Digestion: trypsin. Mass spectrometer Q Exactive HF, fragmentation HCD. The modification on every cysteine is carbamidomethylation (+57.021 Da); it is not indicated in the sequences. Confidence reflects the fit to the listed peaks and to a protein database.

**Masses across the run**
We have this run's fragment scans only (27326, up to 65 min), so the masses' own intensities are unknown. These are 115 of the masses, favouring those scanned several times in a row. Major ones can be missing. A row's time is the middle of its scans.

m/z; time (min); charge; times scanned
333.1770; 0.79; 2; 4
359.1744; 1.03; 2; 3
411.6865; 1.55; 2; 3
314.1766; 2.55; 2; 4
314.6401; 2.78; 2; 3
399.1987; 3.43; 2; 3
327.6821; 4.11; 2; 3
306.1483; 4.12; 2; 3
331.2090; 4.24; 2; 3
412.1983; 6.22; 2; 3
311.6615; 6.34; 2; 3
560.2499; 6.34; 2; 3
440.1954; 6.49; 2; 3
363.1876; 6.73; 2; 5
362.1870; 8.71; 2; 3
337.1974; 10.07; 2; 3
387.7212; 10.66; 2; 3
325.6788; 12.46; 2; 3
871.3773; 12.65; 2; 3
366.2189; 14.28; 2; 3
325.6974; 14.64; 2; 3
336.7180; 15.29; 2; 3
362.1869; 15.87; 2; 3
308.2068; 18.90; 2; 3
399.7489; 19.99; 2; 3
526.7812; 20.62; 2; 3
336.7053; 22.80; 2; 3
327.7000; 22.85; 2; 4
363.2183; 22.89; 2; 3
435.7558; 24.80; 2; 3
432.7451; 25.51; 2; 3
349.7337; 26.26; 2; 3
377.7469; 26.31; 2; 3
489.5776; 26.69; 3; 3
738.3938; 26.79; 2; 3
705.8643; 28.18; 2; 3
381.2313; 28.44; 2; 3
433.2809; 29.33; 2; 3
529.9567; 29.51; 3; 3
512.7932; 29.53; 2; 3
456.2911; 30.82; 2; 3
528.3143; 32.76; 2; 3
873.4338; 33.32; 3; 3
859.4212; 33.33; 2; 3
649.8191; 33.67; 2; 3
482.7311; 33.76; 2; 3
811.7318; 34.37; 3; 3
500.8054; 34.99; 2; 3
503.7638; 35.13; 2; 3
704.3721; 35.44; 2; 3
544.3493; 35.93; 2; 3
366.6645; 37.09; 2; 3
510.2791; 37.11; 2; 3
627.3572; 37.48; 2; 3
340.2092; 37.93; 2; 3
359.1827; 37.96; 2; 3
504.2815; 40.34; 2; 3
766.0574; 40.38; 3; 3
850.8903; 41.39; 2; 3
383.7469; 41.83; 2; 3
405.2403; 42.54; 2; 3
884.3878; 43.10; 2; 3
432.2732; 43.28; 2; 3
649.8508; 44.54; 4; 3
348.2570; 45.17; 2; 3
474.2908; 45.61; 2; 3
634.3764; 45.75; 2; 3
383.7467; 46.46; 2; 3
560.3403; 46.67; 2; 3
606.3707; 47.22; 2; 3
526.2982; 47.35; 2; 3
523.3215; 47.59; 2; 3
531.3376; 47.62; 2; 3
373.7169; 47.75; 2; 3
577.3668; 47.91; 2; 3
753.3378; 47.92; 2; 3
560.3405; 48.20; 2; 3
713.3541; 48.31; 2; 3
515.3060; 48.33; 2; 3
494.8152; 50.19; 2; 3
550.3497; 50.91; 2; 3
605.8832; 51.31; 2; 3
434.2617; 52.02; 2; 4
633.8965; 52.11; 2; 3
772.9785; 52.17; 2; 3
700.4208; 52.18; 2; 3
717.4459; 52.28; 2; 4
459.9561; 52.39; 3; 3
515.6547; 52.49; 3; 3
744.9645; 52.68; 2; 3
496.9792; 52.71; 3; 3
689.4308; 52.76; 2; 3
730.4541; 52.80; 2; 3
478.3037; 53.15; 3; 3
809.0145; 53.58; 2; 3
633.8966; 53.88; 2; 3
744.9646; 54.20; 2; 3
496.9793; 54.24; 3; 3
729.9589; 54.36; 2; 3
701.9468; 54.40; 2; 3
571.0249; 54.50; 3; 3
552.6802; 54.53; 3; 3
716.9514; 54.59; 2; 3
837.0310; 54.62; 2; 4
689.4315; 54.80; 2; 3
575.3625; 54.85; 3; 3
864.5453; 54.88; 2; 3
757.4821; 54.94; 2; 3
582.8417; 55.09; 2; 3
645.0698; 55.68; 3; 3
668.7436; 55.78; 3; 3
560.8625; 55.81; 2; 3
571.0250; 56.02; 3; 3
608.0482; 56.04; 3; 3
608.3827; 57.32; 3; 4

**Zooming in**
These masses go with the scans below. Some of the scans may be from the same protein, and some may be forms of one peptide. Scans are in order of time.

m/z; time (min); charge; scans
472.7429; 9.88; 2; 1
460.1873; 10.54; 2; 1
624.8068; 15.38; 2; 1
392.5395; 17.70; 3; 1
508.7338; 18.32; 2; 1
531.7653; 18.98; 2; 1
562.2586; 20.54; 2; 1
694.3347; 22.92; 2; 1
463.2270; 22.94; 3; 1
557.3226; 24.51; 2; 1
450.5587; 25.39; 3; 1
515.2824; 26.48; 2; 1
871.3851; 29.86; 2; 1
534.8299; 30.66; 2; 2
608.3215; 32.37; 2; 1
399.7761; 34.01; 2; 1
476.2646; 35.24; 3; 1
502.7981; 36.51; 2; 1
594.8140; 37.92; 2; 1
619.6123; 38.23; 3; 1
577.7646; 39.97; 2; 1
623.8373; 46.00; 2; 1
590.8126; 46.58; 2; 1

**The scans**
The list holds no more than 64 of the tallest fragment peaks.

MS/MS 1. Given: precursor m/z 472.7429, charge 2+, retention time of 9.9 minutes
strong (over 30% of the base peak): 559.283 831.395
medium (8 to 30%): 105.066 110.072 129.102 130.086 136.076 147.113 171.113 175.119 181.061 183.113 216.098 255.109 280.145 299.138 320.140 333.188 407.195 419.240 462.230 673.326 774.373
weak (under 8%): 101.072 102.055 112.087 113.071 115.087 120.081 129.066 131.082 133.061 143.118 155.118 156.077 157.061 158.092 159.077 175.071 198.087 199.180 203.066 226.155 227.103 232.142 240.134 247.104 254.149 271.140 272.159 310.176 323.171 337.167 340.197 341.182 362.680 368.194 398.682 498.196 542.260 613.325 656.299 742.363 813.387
Possible identities:
  IGTNPETGR [0.99]
Assigned peaks:
175.12	y1
232.14	y2
333.19	y3
462.23	y4
559.28	y5
280.15	y5^2+
673.33	y6
337.17	y6^2+
774.37	y7
831.40	y8
171.11	b2
272.16	b3
158.09	y1-17
542.26	y5-17
271.14	y5-18^2+
656.30	y6-17
813.39	y8-18
407.20	y8-18^2+
254.15	b3-18
368.19	b4-18
143.12	a2
131.08	int(GT-28)
159.08	int(GT)
198.09	int(TN-18)
216.10	int(TN)
227.10	int(PE)
102.06	imm E
112.09	imm R-17

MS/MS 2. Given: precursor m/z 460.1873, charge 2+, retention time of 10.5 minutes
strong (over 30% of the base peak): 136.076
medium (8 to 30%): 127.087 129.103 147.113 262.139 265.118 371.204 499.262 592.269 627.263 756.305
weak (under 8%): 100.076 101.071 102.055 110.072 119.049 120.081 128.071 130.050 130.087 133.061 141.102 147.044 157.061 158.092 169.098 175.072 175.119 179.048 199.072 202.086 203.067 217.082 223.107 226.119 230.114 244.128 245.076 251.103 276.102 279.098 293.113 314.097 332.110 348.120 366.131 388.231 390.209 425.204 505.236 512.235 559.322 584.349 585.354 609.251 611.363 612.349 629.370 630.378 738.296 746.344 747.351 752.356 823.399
Possible identities:
  YEDSYDK [0.99]
Assigned peaks:
147.11	y1
262.14	y2
425.20	y3
512.24	y4
627.26	y5
756.31	y6
293.11	b2
129.10	y1-18
130.09	y1-17
244.13	y2-18
609.25	y5-18
738.30	y6-18
265.12	a2
175.07	int(DS-28)
203.07	int(DS)
217.08	int(ED-28)
223.11	int(SY-28)
245.08	int(ED)
251.10	int(SY)
279.10	int(YD)
314.10	int(EDS-18)
332.11	int(EDS)
348.12	int(DSY-18)
366.13	int(DSY)
102.06	imm E
136.08	imm Y

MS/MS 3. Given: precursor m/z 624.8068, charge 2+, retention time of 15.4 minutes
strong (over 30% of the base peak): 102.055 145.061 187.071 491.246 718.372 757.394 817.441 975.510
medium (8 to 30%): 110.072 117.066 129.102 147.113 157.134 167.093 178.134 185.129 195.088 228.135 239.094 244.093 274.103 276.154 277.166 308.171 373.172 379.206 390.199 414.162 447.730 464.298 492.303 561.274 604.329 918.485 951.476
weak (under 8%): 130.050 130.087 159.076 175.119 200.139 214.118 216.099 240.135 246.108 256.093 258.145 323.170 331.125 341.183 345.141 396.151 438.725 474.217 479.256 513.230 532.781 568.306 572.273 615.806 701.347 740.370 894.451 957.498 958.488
Possible identities:
  SGEGTVNITNEK [0.99]
Assigned peaks:
147.11	y1
276.15	y2
390.20	y3
491.25	y4
604.33	y5
718.37	y6
817.44	y7
918.49	y8
975.51	y9
145.06	b2
274.10	b3
331.13	b4
129.10	y1-18
130.09	y1-17
258.15	y2-18
373.17	y3-17
474.22	y4-17
701.35	y6-17
957.50	y9-18
958.49	y9-17
479.26	y9-18^2+
256.09	b3-18
414.16	b5-18
513.23	b6-18
117.07	a2
246.11	a3
615.81	precursor-18^2+
159.08	int(GT)
187.07	int(GE)
200.14	int(NI-28)
214.12	int(VN)
216.10	int(TN)
228.14	int(NI)
244.09	int(NE)
345.14	int(TNE)
102.06	imm E

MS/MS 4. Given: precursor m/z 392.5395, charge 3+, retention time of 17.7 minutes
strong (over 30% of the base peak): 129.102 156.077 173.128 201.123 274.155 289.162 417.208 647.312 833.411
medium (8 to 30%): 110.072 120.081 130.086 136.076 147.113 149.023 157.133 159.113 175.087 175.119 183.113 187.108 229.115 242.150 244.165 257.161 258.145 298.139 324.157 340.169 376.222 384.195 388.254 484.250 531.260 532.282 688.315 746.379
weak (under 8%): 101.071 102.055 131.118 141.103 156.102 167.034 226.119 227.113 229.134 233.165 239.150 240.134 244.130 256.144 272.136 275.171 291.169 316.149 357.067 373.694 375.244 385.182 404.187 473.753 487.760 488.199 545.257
Possible identities:
  IDISVDKDNR selected as M+1 [0.99]
Assigned peaks:
175.12	y1
289.16	y2
404.19	y3
532.28	y4
647.31	y5
324.16	y5^2+
746.38	y6
373.69	y6^2+
833.41	y7
417.21	y7^2+
473.75	y8^2+
531.26	y9^2+
229.12	b2
272.14	y2-17
201.12	a2
298.14	int(DIS-18)
316.15	int(DIS)

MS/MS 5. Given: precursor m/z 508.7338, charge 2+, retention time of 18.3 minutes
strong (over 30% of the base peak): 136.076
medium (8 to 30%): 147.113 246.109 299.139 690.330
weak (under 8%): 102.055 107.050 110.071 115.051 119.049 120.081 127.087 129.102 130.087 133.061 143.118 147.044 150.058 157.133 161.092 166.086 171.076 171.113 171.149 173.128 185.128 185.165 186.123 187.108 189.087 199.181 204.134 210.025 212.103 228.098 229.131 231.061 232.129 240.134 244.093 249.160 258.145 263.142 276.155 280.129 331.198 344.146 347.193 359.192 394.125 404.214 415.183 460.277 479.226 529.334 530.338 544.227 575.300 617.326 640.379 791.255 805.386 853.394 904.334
Possible identities:
  YYDDLAEK [0.99]
Assigned peaks:
147.11	y1
276.16	y2
347.19	y3
460.28	y4
575.30	y5
690.33	y6
853.39	y7
129.10	y1-18
130.09	y1-17
258.15	y2-18
299.14	a2
157.13	int(LA-28)
185.13	int(LA)
231.06	int(DD)
344.15	int(DDL)
394.13	int(YDD)
415.18	int(DDLA)
102.06	imm E
136.08	imm Y

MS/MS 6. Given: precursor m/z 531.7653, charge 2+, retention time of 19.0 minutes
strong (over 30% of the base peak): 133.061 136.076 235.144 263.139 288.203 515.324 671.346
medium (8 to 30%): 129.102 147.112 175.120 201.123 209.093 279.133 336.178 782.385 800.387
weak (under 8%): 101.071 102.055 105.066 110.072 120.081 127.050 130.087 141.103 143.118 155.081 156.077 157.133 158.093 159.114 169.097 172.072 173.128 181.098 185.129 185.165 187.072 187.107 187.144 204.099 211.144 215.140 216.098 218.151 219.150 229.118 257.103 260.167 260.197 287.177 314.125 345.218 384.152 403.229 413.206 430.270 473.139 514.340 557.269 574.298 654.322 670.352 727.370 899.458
Possible identities:
  YVEPGNDLR [0.99]
Assigned peaks:
175.12	y1
288.20	y2
403.23	y3
574.30	y5
671.35	y6
336.18	y6^2+
800.39	y7
899.46	y8
263.14	b2
158.09	y1-17
557.27	y5-17
654.32	y6-17
782.39	y7-18
235.14	a2
155.08	int(PG)
172.07	int(GN)
201.12	int(VE-28)
229.12	int(VE)
384.15	int(PGND)
102.06	imm E
136.08	imm Y

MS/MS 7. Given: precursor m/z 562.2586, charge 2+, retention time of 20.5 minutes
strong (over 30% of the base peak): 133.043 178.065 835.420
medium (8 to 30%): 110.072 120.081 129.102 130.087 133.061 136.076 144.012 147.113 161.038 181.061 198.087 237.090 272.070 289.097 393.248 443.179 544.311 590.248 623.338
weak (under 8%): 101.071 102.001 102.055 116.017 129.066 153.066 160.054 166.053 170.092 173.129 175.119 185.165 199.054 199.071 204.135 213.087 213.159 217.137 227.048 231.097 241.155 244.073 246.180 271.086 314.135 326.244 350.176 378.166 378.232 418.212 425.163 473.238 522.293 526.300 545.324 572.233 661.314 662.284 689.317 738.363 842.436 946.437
Possible identities:
  CQPDTEFVK [0.99]
Assigned peaks:
147.11	y1
246.18	y2
393.25	y3
522.29	y4
623.34	y5
738.36	y6
835.42	y7
418.21	y7^2+
289.10	b2
129.10	y1-18
130.09	y1-17
473.24	y8-18^2+
271.09	b2-18
272.07	b2-17
133.04	a1
314.14	int(PDT)
378.17	int(TEF)
443.18	int(PDTE)
590.25	int(PDTEF)
689.32	int(PDTEFV)
101.07	imm Q
102.06	imm E
120.08	imm F

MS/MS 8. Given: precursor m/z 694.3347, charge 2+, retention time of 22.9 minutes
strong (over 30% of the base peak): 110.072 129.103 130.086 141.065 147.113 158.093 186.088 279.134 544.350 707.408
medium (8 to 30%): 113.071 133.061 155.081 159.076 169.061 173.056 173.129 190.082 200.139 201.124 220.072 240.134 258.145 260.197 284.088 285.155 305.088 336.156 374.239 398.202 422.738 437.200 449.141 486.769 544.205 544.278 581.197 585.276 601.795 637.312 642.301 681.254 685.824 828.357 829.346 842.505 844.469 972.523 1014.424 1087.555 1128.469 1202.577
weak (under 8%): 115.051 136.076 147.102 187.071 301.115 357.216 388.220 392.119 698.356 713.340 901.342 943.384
Possible identities:
  NADDGAHYGINIK [0.99]
Assigned peaks:
147.11	y1
260.20	y2
374.24	y3
544.35	y5
707.41	y6
844.47	y7
422.74	y7^2+
972.52	y9
486.77	y9^2+
1087.56	y10
544.28	y10^2+
1202.58	y11
601.80	y11^2+
637.31	y12^2+
186.09	b2
301.12	b3
544.21	b6
681.25	b7
901.34	b9
1014.42	b10
1128.47	b11
129.10	y1-18
130.09	y1-17
357.22	y3-17
169.06	b2-17
284.09	b3-17
158.09	a2
685.82	precursor-17^2+
159.08	int(AD-28)
173.06	int(DG)
187.07	int(AD)
285.16	int(GIN)
110.07	imm H
136.08	imm Y

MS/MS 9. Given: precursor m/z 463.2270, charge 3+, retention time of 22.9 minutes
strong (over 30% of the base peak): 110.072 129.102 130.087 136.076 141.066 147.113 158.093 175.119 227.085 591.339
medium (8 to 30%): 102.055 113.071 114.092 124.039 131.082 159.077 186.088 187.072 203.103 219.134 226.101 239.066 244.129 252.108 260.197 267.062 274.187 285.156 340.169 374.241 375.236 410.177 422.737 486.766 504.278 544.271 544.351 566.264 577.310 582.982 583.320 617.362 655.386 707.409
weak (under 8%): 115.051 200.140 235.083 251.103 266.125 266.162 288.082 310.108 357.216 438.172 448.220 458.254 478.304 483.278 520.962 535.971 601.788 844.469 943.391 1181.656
The same neutral mass as scan 8, in a different charge state and at about the same time. The peaks in common include that scan's y2, y3, y5, y6, y7, y7^2+, y9^2+ and y11^2+.
Possible identities:
  NADDGAHYGINIK [0.99]
Assigned peaks:
147.11	y1
260.20	y2
374.24	y3
544.35	y5
707.41	y6
844.47	y7
422.74	y7^2+
458.25	y8^2+
486.77	y9^2+
601.79	y11^2+
186.09	b2
129.10	y1-18
130.09	y1-17
357.22	y3-17
158.09	a2
266.13	int(GAH)
285.16	int(GIN)
288.08	int(DDG)
448.22	int(YGIN)
110.07	imm H
136.08	imm Y

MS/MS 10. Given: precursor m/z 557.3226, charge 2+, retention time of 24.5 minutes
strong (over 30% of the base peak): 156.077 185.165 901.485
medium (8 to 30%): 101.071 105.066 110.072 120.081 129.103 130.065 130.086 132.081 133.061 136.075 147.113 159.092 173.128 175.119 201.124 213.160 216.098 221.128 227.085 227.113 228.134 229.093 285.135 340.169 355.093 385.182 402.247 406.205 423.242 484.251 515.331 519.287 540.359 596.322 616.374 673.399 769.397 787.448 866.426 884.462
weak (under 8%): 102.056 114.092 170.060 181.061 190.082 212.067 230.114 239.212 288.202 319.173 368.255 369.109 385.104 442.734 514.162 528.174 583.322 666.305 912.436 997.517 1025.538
Possible identities:
  VINNGTINLR [0.99]
Assigned peaks:
175.12	y1
288.20	y2
402.25	y3
515.33	y4
616.37	y5
673.40	y6
787.45	y7
901.49	y8
213.16	b2
884.46	y8-17
442.73	y8-17^2+
185.17	a2

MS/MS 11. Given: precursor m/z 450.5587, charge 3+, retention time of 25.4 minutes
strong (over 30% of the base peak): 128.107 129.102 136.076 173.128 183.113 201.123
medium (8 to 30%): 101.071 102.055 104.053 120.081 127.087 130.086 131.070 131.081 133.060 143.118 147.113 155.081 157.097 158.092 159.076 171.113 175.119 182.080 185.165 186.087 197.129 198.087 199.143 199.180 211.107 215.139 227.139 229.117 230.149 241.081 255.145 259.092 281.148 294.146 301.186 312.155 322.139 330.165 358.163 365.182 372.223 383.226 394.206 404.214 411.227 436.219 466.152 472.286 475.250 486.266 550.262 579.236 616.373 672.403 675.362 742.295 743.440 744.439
Possible identities:
  EVTVEEINAAM[Oxidation]K [0.99]
Assigned peaks:
147.11	y1
294.15	y2
365.18	y3
436.22	y4
550.26	y5
229.12	b2
330.17	b3
129.10	y1-18
130.09	y1-17
230.15	y2-64
301.19	y3-64
372.22	y4-64
486.27	y5-64
211.11	b2-18
312.16	b3-18
411.23	b4-18
102.06	a1
201.12	a2
104.05	imm M

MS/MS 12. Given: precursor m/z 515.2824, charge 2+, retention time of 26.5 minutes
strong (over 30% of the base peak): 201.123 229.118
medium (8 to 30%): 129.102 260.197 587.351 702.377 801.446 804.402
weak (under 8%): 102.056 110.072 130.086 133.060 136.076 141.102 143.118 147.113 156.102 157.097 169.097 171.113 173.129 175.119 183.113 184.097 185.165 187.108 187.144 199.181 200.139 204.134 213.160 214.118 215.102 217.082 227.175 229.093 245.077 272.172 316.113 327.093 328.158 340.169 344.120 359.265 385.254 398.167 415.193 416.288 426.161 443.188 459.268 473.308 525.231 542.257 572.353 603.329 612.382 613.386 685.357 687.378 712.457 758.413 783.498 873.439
Possible identities:
  DLVDNGGVIK [0.99]
Assigned peaks:
147.11	y1
260.20	y2
359.27	y3
416.29	y4
473.31	y5
587.35	y6
702.38	y7
801.45	y8
229.12	b2
129.10	y1-18
130.09	y1-17
685.36	y7-17
201.12	a2
157.10	int(GV)
185.17	int(LV-28)
187.11	int(VD-28)
213.16	int(LV)
214.12	int(GGV)
215.10	int(VD)
229.09	int(NGG)
344.12	int(DNGG)

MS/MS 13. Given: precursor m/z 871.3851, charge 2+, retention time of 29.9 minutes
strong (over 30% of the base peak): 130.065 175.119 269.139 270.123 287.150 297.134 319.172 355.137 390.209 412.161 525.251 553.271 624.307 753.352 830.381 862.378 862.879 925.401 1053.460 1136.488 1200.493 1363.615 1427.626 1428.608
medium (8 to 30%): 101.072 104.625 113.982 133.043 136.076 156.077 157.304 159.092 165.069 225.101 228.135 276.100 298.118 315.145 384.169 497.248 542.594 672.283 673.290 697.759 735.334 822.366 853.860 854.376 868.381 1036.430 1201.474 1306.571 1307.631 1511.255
Possible identities:
  QWGGLM[Oxidation]QGDEAYAGSR [0.99]
Assigned peaks:
175.12	y1
319.17	y3
390.21	y4
553.27	y5
624.31	y6
753.35	y7
868.38	y8
925.40	y9
1053.46	y10
1200.49	y11
1427.63	y14
315.15	b2
1036.43	y10-17
1136.49	y11-64
1363.62	y14-64
297.13	b2-18
298.12	b2-17
355.14	b3-17
412.16	b4-17
672.28	b6-17
101.07	a1
287.15	a2
862.38	precursor-18^2+
228.14	int(GGL)
276.10	int(M[Oxidation]Q)
136.08	imm Y
159.09	imm W
862.88	precursor-18^2+ isotope

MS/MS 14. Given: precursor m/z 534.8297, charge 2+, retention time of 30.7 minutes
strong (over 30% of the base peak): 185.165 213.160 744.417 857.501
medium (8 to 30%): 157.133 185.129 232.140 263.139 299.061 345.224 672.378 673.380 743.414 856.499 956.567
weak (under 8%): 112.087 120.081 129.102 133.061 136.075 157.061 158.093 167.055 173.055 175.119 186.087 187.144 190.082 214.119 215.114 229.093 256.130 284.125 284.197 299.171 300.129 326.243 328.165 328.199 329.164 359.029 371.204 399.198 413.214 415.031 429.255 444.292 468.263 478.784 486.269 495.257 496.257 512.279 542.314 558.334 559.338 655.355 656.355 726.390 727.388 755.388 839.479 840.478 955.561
Possible identities:
  IVIANNVIGR [0.99]
Assigned peaks:
175.12	y1
232.14	y2
345.22	y3
444.29	y4
558.33	y5
672.38	y6
743.41	y7
856.50	y8
955.56	y9
213.16	b2
326.24	b3
158.09	y1-17
215.11	y2-17
328.20	y3-17
655.36	y6-17
726.39	y7-17
839.48	y8-17
185.17	a2
157.13	int(IA-28)
185.13	int(IA)
186.09	int(AN)
214.12	int(NV)
229.09	int(NN)
284.20	int(VIA)
299.17	int(IAN)
300.13	int(ANN)
399.20	int(ANNV)
413.21	int(IANN)
112.09	imm R-17

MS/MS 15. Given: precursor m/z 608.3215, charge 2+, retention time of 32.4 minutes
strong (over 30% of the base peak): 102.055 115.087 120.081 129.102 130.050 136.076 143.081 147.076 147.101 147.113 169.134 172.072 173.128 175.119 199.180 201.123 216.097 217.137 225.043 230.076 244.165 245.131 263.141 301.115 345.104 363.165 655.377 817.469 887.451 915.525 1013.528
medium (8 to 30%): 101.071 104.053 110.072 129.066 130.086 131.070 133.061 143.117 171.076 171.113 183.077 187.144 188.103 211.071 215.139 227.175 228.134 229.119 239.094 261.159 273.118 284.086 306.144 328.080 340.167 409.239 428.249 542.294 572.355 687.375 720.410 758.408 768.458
Possible identities:
  NGEFILNPSPK [0.99]
Assigned peaks:
147.11	y1
244.17	y2
428.25	y4
542.29	y5
655.38	y6
768.46	y7
915.53	y8
172.07	b2
301.12	b3
129.10	y1-18
130.09	y1-17
263.14	y5-17^2+
284.09	b3-17
273.12	a3
102.06	imm E
120.08	imm F

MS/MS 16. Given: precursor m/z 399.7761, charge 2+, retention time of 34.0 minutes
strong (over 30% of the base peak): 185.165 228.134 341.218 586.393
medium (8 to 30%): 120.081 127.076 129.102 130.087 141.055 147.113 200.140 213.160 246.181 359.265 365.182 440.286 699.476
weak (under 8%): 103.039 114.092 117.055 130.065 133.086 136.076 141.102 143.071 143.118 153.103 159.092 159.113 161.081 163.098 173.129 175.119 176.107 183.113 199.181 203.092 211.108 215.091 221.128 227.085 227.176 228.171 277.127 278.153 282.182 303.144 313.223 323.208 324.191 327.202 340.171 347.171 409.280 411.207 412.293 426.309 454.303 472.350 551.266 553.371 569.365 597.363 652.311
Possible identities:
  VINLLVK [0.99]
Assigned peaks:
147.11	y1
246.18	y2
359.27	y3
472.35	y4
586.39	y5
699.48	y6
213.16	b2
327.20	b3
440.29	b4
553.37	b5
129.10	y1-18
130.09	y1-17
228.17	y2-18
569.37	y5-17
185.17	a2
412.29	a4
199.18	int(LL-28)
200.14	int(IN-28)
227.18	int(LL)
228.13	int(IN)
341.22	int(INL)
454.30	int(INLL)

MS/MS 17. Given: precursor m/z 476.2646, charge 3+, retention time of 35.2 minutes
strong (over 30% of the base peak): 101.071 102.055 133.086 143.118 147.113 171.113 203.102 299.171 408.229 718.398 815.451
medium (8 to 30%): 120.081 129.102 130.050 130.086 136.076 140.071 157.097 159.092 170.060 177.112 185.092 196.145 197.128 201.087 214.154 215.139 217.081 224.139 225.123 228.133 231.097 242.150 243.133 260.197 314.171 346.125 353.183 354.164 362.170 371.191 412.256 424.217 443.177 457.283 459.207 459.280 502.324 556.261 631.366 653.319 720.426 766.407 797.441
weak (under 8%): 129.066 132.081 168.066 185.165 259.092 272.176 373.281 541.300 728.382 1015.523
Possible identities:
  AVQLEAPSEEIIK [0.99]
Assigned peaks:
147.11	y1
260.20	y2
373.28	y3
502.32	y4
631.37	y5
718.40	y6
815.45	y7
408.23	y7^2+
1015.52	y9
171.11	b2
299.17	b3
412.26	b4
541.30	b5
129.10	y1-18
130.09	y1-17
797.44	y7-18
143.12	a2
314.17	int(LEA)
346.13	int(SEE)
353.18	int(QLE-18)
371.19	int(QLE)
443.18	int(PSEE)
459.21	int(SEEI)
556.26	int(PSEEI)
101.07	imm Q
102.06	imm E

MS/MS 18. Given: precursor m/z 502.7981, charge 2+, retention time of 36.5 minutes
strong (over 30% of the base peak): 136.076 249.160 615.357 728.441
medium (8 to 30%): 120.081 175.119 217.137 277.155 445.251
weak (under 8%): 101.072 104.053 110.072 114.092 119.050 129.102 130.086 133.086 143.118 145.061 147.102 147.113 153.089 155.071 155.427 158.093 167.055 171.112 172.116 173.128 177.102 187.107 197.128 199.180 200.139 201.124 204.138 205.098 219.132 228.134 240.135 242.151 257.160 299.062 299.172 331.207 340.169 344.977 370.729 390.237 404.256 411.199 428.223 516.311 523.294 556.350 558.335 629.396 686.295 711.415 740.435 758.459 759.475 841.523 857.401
Possible identities:
  YILGINGVR [0.99]
Assigned peaks:
175.12	y1
331.21	y3
445.25	y4
558.34	y5
615.36	y6
728.44	y7
841.52	y8
277.16	b2
390.24	b3
158.09	y1-17
257.16	y2-17
428.22	y4-17
711.42	y7-17
249.16	a2
143.12	int(LG-28)
171.11	int(LG)
200.14	int(IN-28)
228.13	int(IN)
136.08	imm Y

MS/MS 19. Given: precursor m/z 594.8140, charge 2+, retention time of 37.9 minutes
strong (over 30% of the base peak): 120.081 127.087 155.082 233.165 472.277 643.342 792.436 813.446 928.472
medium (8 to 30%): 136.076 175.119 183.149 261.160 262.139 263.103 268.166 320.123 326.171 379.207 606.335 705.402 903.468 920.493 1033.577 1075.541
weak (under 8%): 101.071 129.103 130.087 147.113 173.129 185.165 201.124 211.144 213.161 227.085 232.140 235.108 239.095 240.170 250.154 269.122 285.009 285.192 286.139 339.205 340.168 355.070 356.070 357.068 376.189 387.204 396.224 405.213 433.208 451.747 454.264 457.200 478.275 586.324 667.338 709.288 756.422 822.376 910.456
Possible identities:
  IFDGLGNPIDK [0.99]
Assigned peaks:
147.11	y1
262.14	y2
472.28	y4
586.32	y5
643.34	y6
756.42	y7
813.45	y8
928.47	y9
1075.54	y10
261.16	b2
376.19	b3
433.21	b4
129.10	y1-18
130.09	y1-17
454.26	y4-18
233.17	a2
405.21	a4
183.15	int(PI-28)
211.14	int(PI)
235.11	int(FD-28)
263.10	int(FD)
269.12	int(GNP)
286.14	int(DGL)
320.12	int(FDG)
326.17	int(PID)
120.08	imm F
Looks chimeric with: GPLQSVQVFGR/2 at m/z 594.33, with b2 155.08, y1 175.12, y2 232.14, b3 268.17, y3 379.21, b4 396.22, y4 478.28, y5 606.34, y6 705.40, y7 792.44, y8 920.49, y9 1033.58

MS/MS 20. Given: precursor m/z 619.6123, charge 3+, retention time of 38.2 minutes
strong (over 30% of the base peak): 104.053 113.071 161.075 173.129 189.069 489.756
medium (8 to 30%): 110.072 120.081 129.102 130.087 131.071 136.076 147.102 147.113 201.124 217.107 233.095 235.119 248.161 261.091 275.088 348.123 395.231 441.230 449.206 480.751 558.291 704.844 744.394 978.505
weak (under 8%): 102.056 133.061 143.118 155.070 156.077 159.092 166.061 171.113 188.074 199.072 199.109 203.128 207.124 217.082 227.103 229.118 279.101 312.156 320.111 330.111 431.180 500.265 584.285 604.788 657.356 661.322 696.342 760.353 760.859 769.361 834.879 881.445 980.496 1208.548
Possible identities:
  GMMESLDDPHSVYFTK [0.99]
Assigned peaks:
147.11	y1
248.16	y2
395.23	y3
558.29	y4
657.36	y5
744.39	y6
881.45	y7
441.23	y7^2+
978.51	y8
489.76	y8^2+
1208.55	y10
604.79	y10^2+
661.32	y11^2+
704.84	y12^2+
769.36	y13^2+
834.88	y14^2+
189.07	b2
320.11	b3
129.10	y1-18
130.09	y1-17
480.75	y8-18^2+
760.35	y13-18^2+
760.86	y13-17^2+
161.08	a2
173.13	int(SL-28)
199.07	int(ES-18)
201.12	int(SL)
207.12	int(PH-28)
217.08	int(ES)
229.12	int(LD)
233.10	int(ME-28)
235.12	int(PH)
261.09	int(ME)
330.11	int(MES-18)
348.12	int(MES)
431.18	int(SLDD)
584.29	int(PHSVY)
102.06	imm E
104.05	imm M
110.07	imm H
120.08	imm F
136.08	imm Y

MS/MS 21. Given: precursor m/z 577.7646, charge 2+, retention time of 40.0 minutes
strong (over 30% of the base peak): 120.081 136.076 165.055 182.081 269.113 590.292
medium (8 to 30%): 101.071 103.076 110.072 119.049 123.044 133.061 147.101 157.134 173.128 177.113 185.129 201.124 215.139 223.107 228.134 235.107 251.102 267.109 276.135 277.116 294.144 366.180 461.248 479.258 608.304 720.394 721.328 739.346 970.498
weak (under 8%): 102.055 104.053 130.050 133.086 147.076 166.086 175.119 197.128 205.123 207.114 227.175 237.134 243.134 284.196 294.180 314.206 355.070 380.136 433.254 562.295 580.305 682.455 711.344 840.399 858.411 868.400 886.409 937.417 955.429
Possible identities:
  EIVHEMFSY [0.99]
Assigned peaks:
182.08	y1
269.11	y2
243.13	b2
479.26	b4
608.30	b5
739.35	b6
886.41	b7
251.10	y2-18
461.25	b4-18
590.29	b5-18
721.33	b6-18
868.40	b7-18
955.43	b8-18
102.06	a1
215.14	a2
314.21	a3
580.31	a5
711.34	a6
858.41	a7
207.11	int(FS-28)
235.11	int(FS)
237.13	int(VH)
267.11	int(HE)
104.05	imm M
110.07	imm H
120.08	imm F
136.08	imm Y

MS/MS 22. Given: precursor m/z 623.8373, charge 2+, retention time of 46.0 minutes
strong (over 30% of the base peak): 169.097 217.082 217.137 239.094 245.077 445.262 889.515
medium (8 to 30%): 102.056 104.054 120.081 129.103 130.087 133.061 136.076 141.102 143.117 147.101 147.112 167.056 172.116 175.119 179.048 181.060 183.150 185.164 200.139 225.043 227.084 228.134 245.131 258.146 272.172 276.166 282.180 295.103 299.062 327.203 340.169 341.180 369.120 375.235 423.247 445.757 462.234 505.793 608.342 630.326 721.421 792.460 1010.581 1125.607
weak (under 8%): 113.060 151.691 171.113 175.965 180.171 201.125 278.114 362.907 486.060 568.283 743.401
Possible identities:
  DELPAIYNALK [0.99]
Assigned peaks:
147.11	y1
608.34	y5
721.42	y6
792.46	y7
889.52	y8
445.26	y8^2+
245.08	b2
129.10	y1-18
130.09	y1-17
217.08	a2
282.18	int(LPA)
462.23	int(AIYN)
630.33	int(PAIYNA)
102.06	imm E
136.08	imm Y

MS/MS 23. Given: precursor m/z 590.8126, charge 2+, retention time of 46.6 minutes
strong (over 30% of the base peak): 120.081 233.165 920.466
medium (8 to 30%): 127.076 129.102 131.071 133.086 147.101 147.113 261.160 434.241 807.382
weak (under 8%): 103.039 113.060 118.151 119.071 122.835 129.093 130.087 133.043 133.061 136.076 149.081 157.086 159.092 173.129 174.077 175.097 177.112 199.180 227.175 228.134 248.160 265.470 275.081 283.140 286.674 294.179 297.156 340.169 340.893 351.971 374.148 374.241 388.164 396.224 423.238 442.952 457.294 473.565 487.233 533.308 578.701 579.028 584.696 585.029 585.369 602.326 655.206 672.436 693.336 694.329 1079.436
Possible identities:
  FLLNCVWTK [0.99]
Assigned peaks:
147.11	y1
248.16	y2
434.24	y3
533.31	y4
693.34	y5
807.38	y6
920.47	y7
261.16	b2
374.24	b3
129.10	y1-18
130.09	y1-17
233.17	a2
199.18	int(LL-28)
227.18	int(LL)
228.13	int(LN)
275.08	int(NC)
374.15	int(NCV)
388.16	int(LNC)
487.23	int(LNCV)
120.08	imm F
133.04	imm C(cam)
159.09	imm W

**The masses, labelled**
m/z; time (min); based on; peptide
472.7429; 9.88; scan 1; IGTNPETGR
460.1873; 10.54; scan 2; YEDSYDK
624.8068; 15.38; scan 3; SGEGTVNITNEK
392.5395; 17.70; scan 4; IDISVDKDNR selected as M+1
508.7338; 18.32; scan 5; YYDDLAEK
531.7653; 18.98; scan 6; YVEPGNDLR
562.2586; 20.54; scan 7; CQPDTEFVK
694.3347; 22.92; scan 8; NADDGAHYGINIK
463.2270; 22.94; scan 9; NADDGAHYGINIK
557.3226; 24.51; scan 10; VINNGTINLR
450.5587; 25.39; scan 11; EVTVEEINAAM[Oxidation]K
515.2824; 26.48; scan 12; DLVDNGGVIK
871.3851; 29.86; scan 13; QWGGLM[Oxidation]QGDEAYAGSR
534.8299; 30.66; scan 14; IVIANNVIGR
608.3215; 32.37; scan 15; NGEFILNPSPK
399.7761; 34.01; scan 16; VINLLVK
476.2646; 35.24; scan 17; AVQLEAPSEEIIK
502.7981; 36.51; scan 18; YILGINGVR
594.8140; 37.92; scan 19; IFDGLGNPIDK
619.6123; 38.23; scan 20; GMMESLDDPHSVYFTK
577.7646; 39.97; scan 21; EIVHEMFSY
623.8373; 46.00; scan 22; DELPAIYNALK
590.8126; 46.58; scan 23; FLLNCVWTK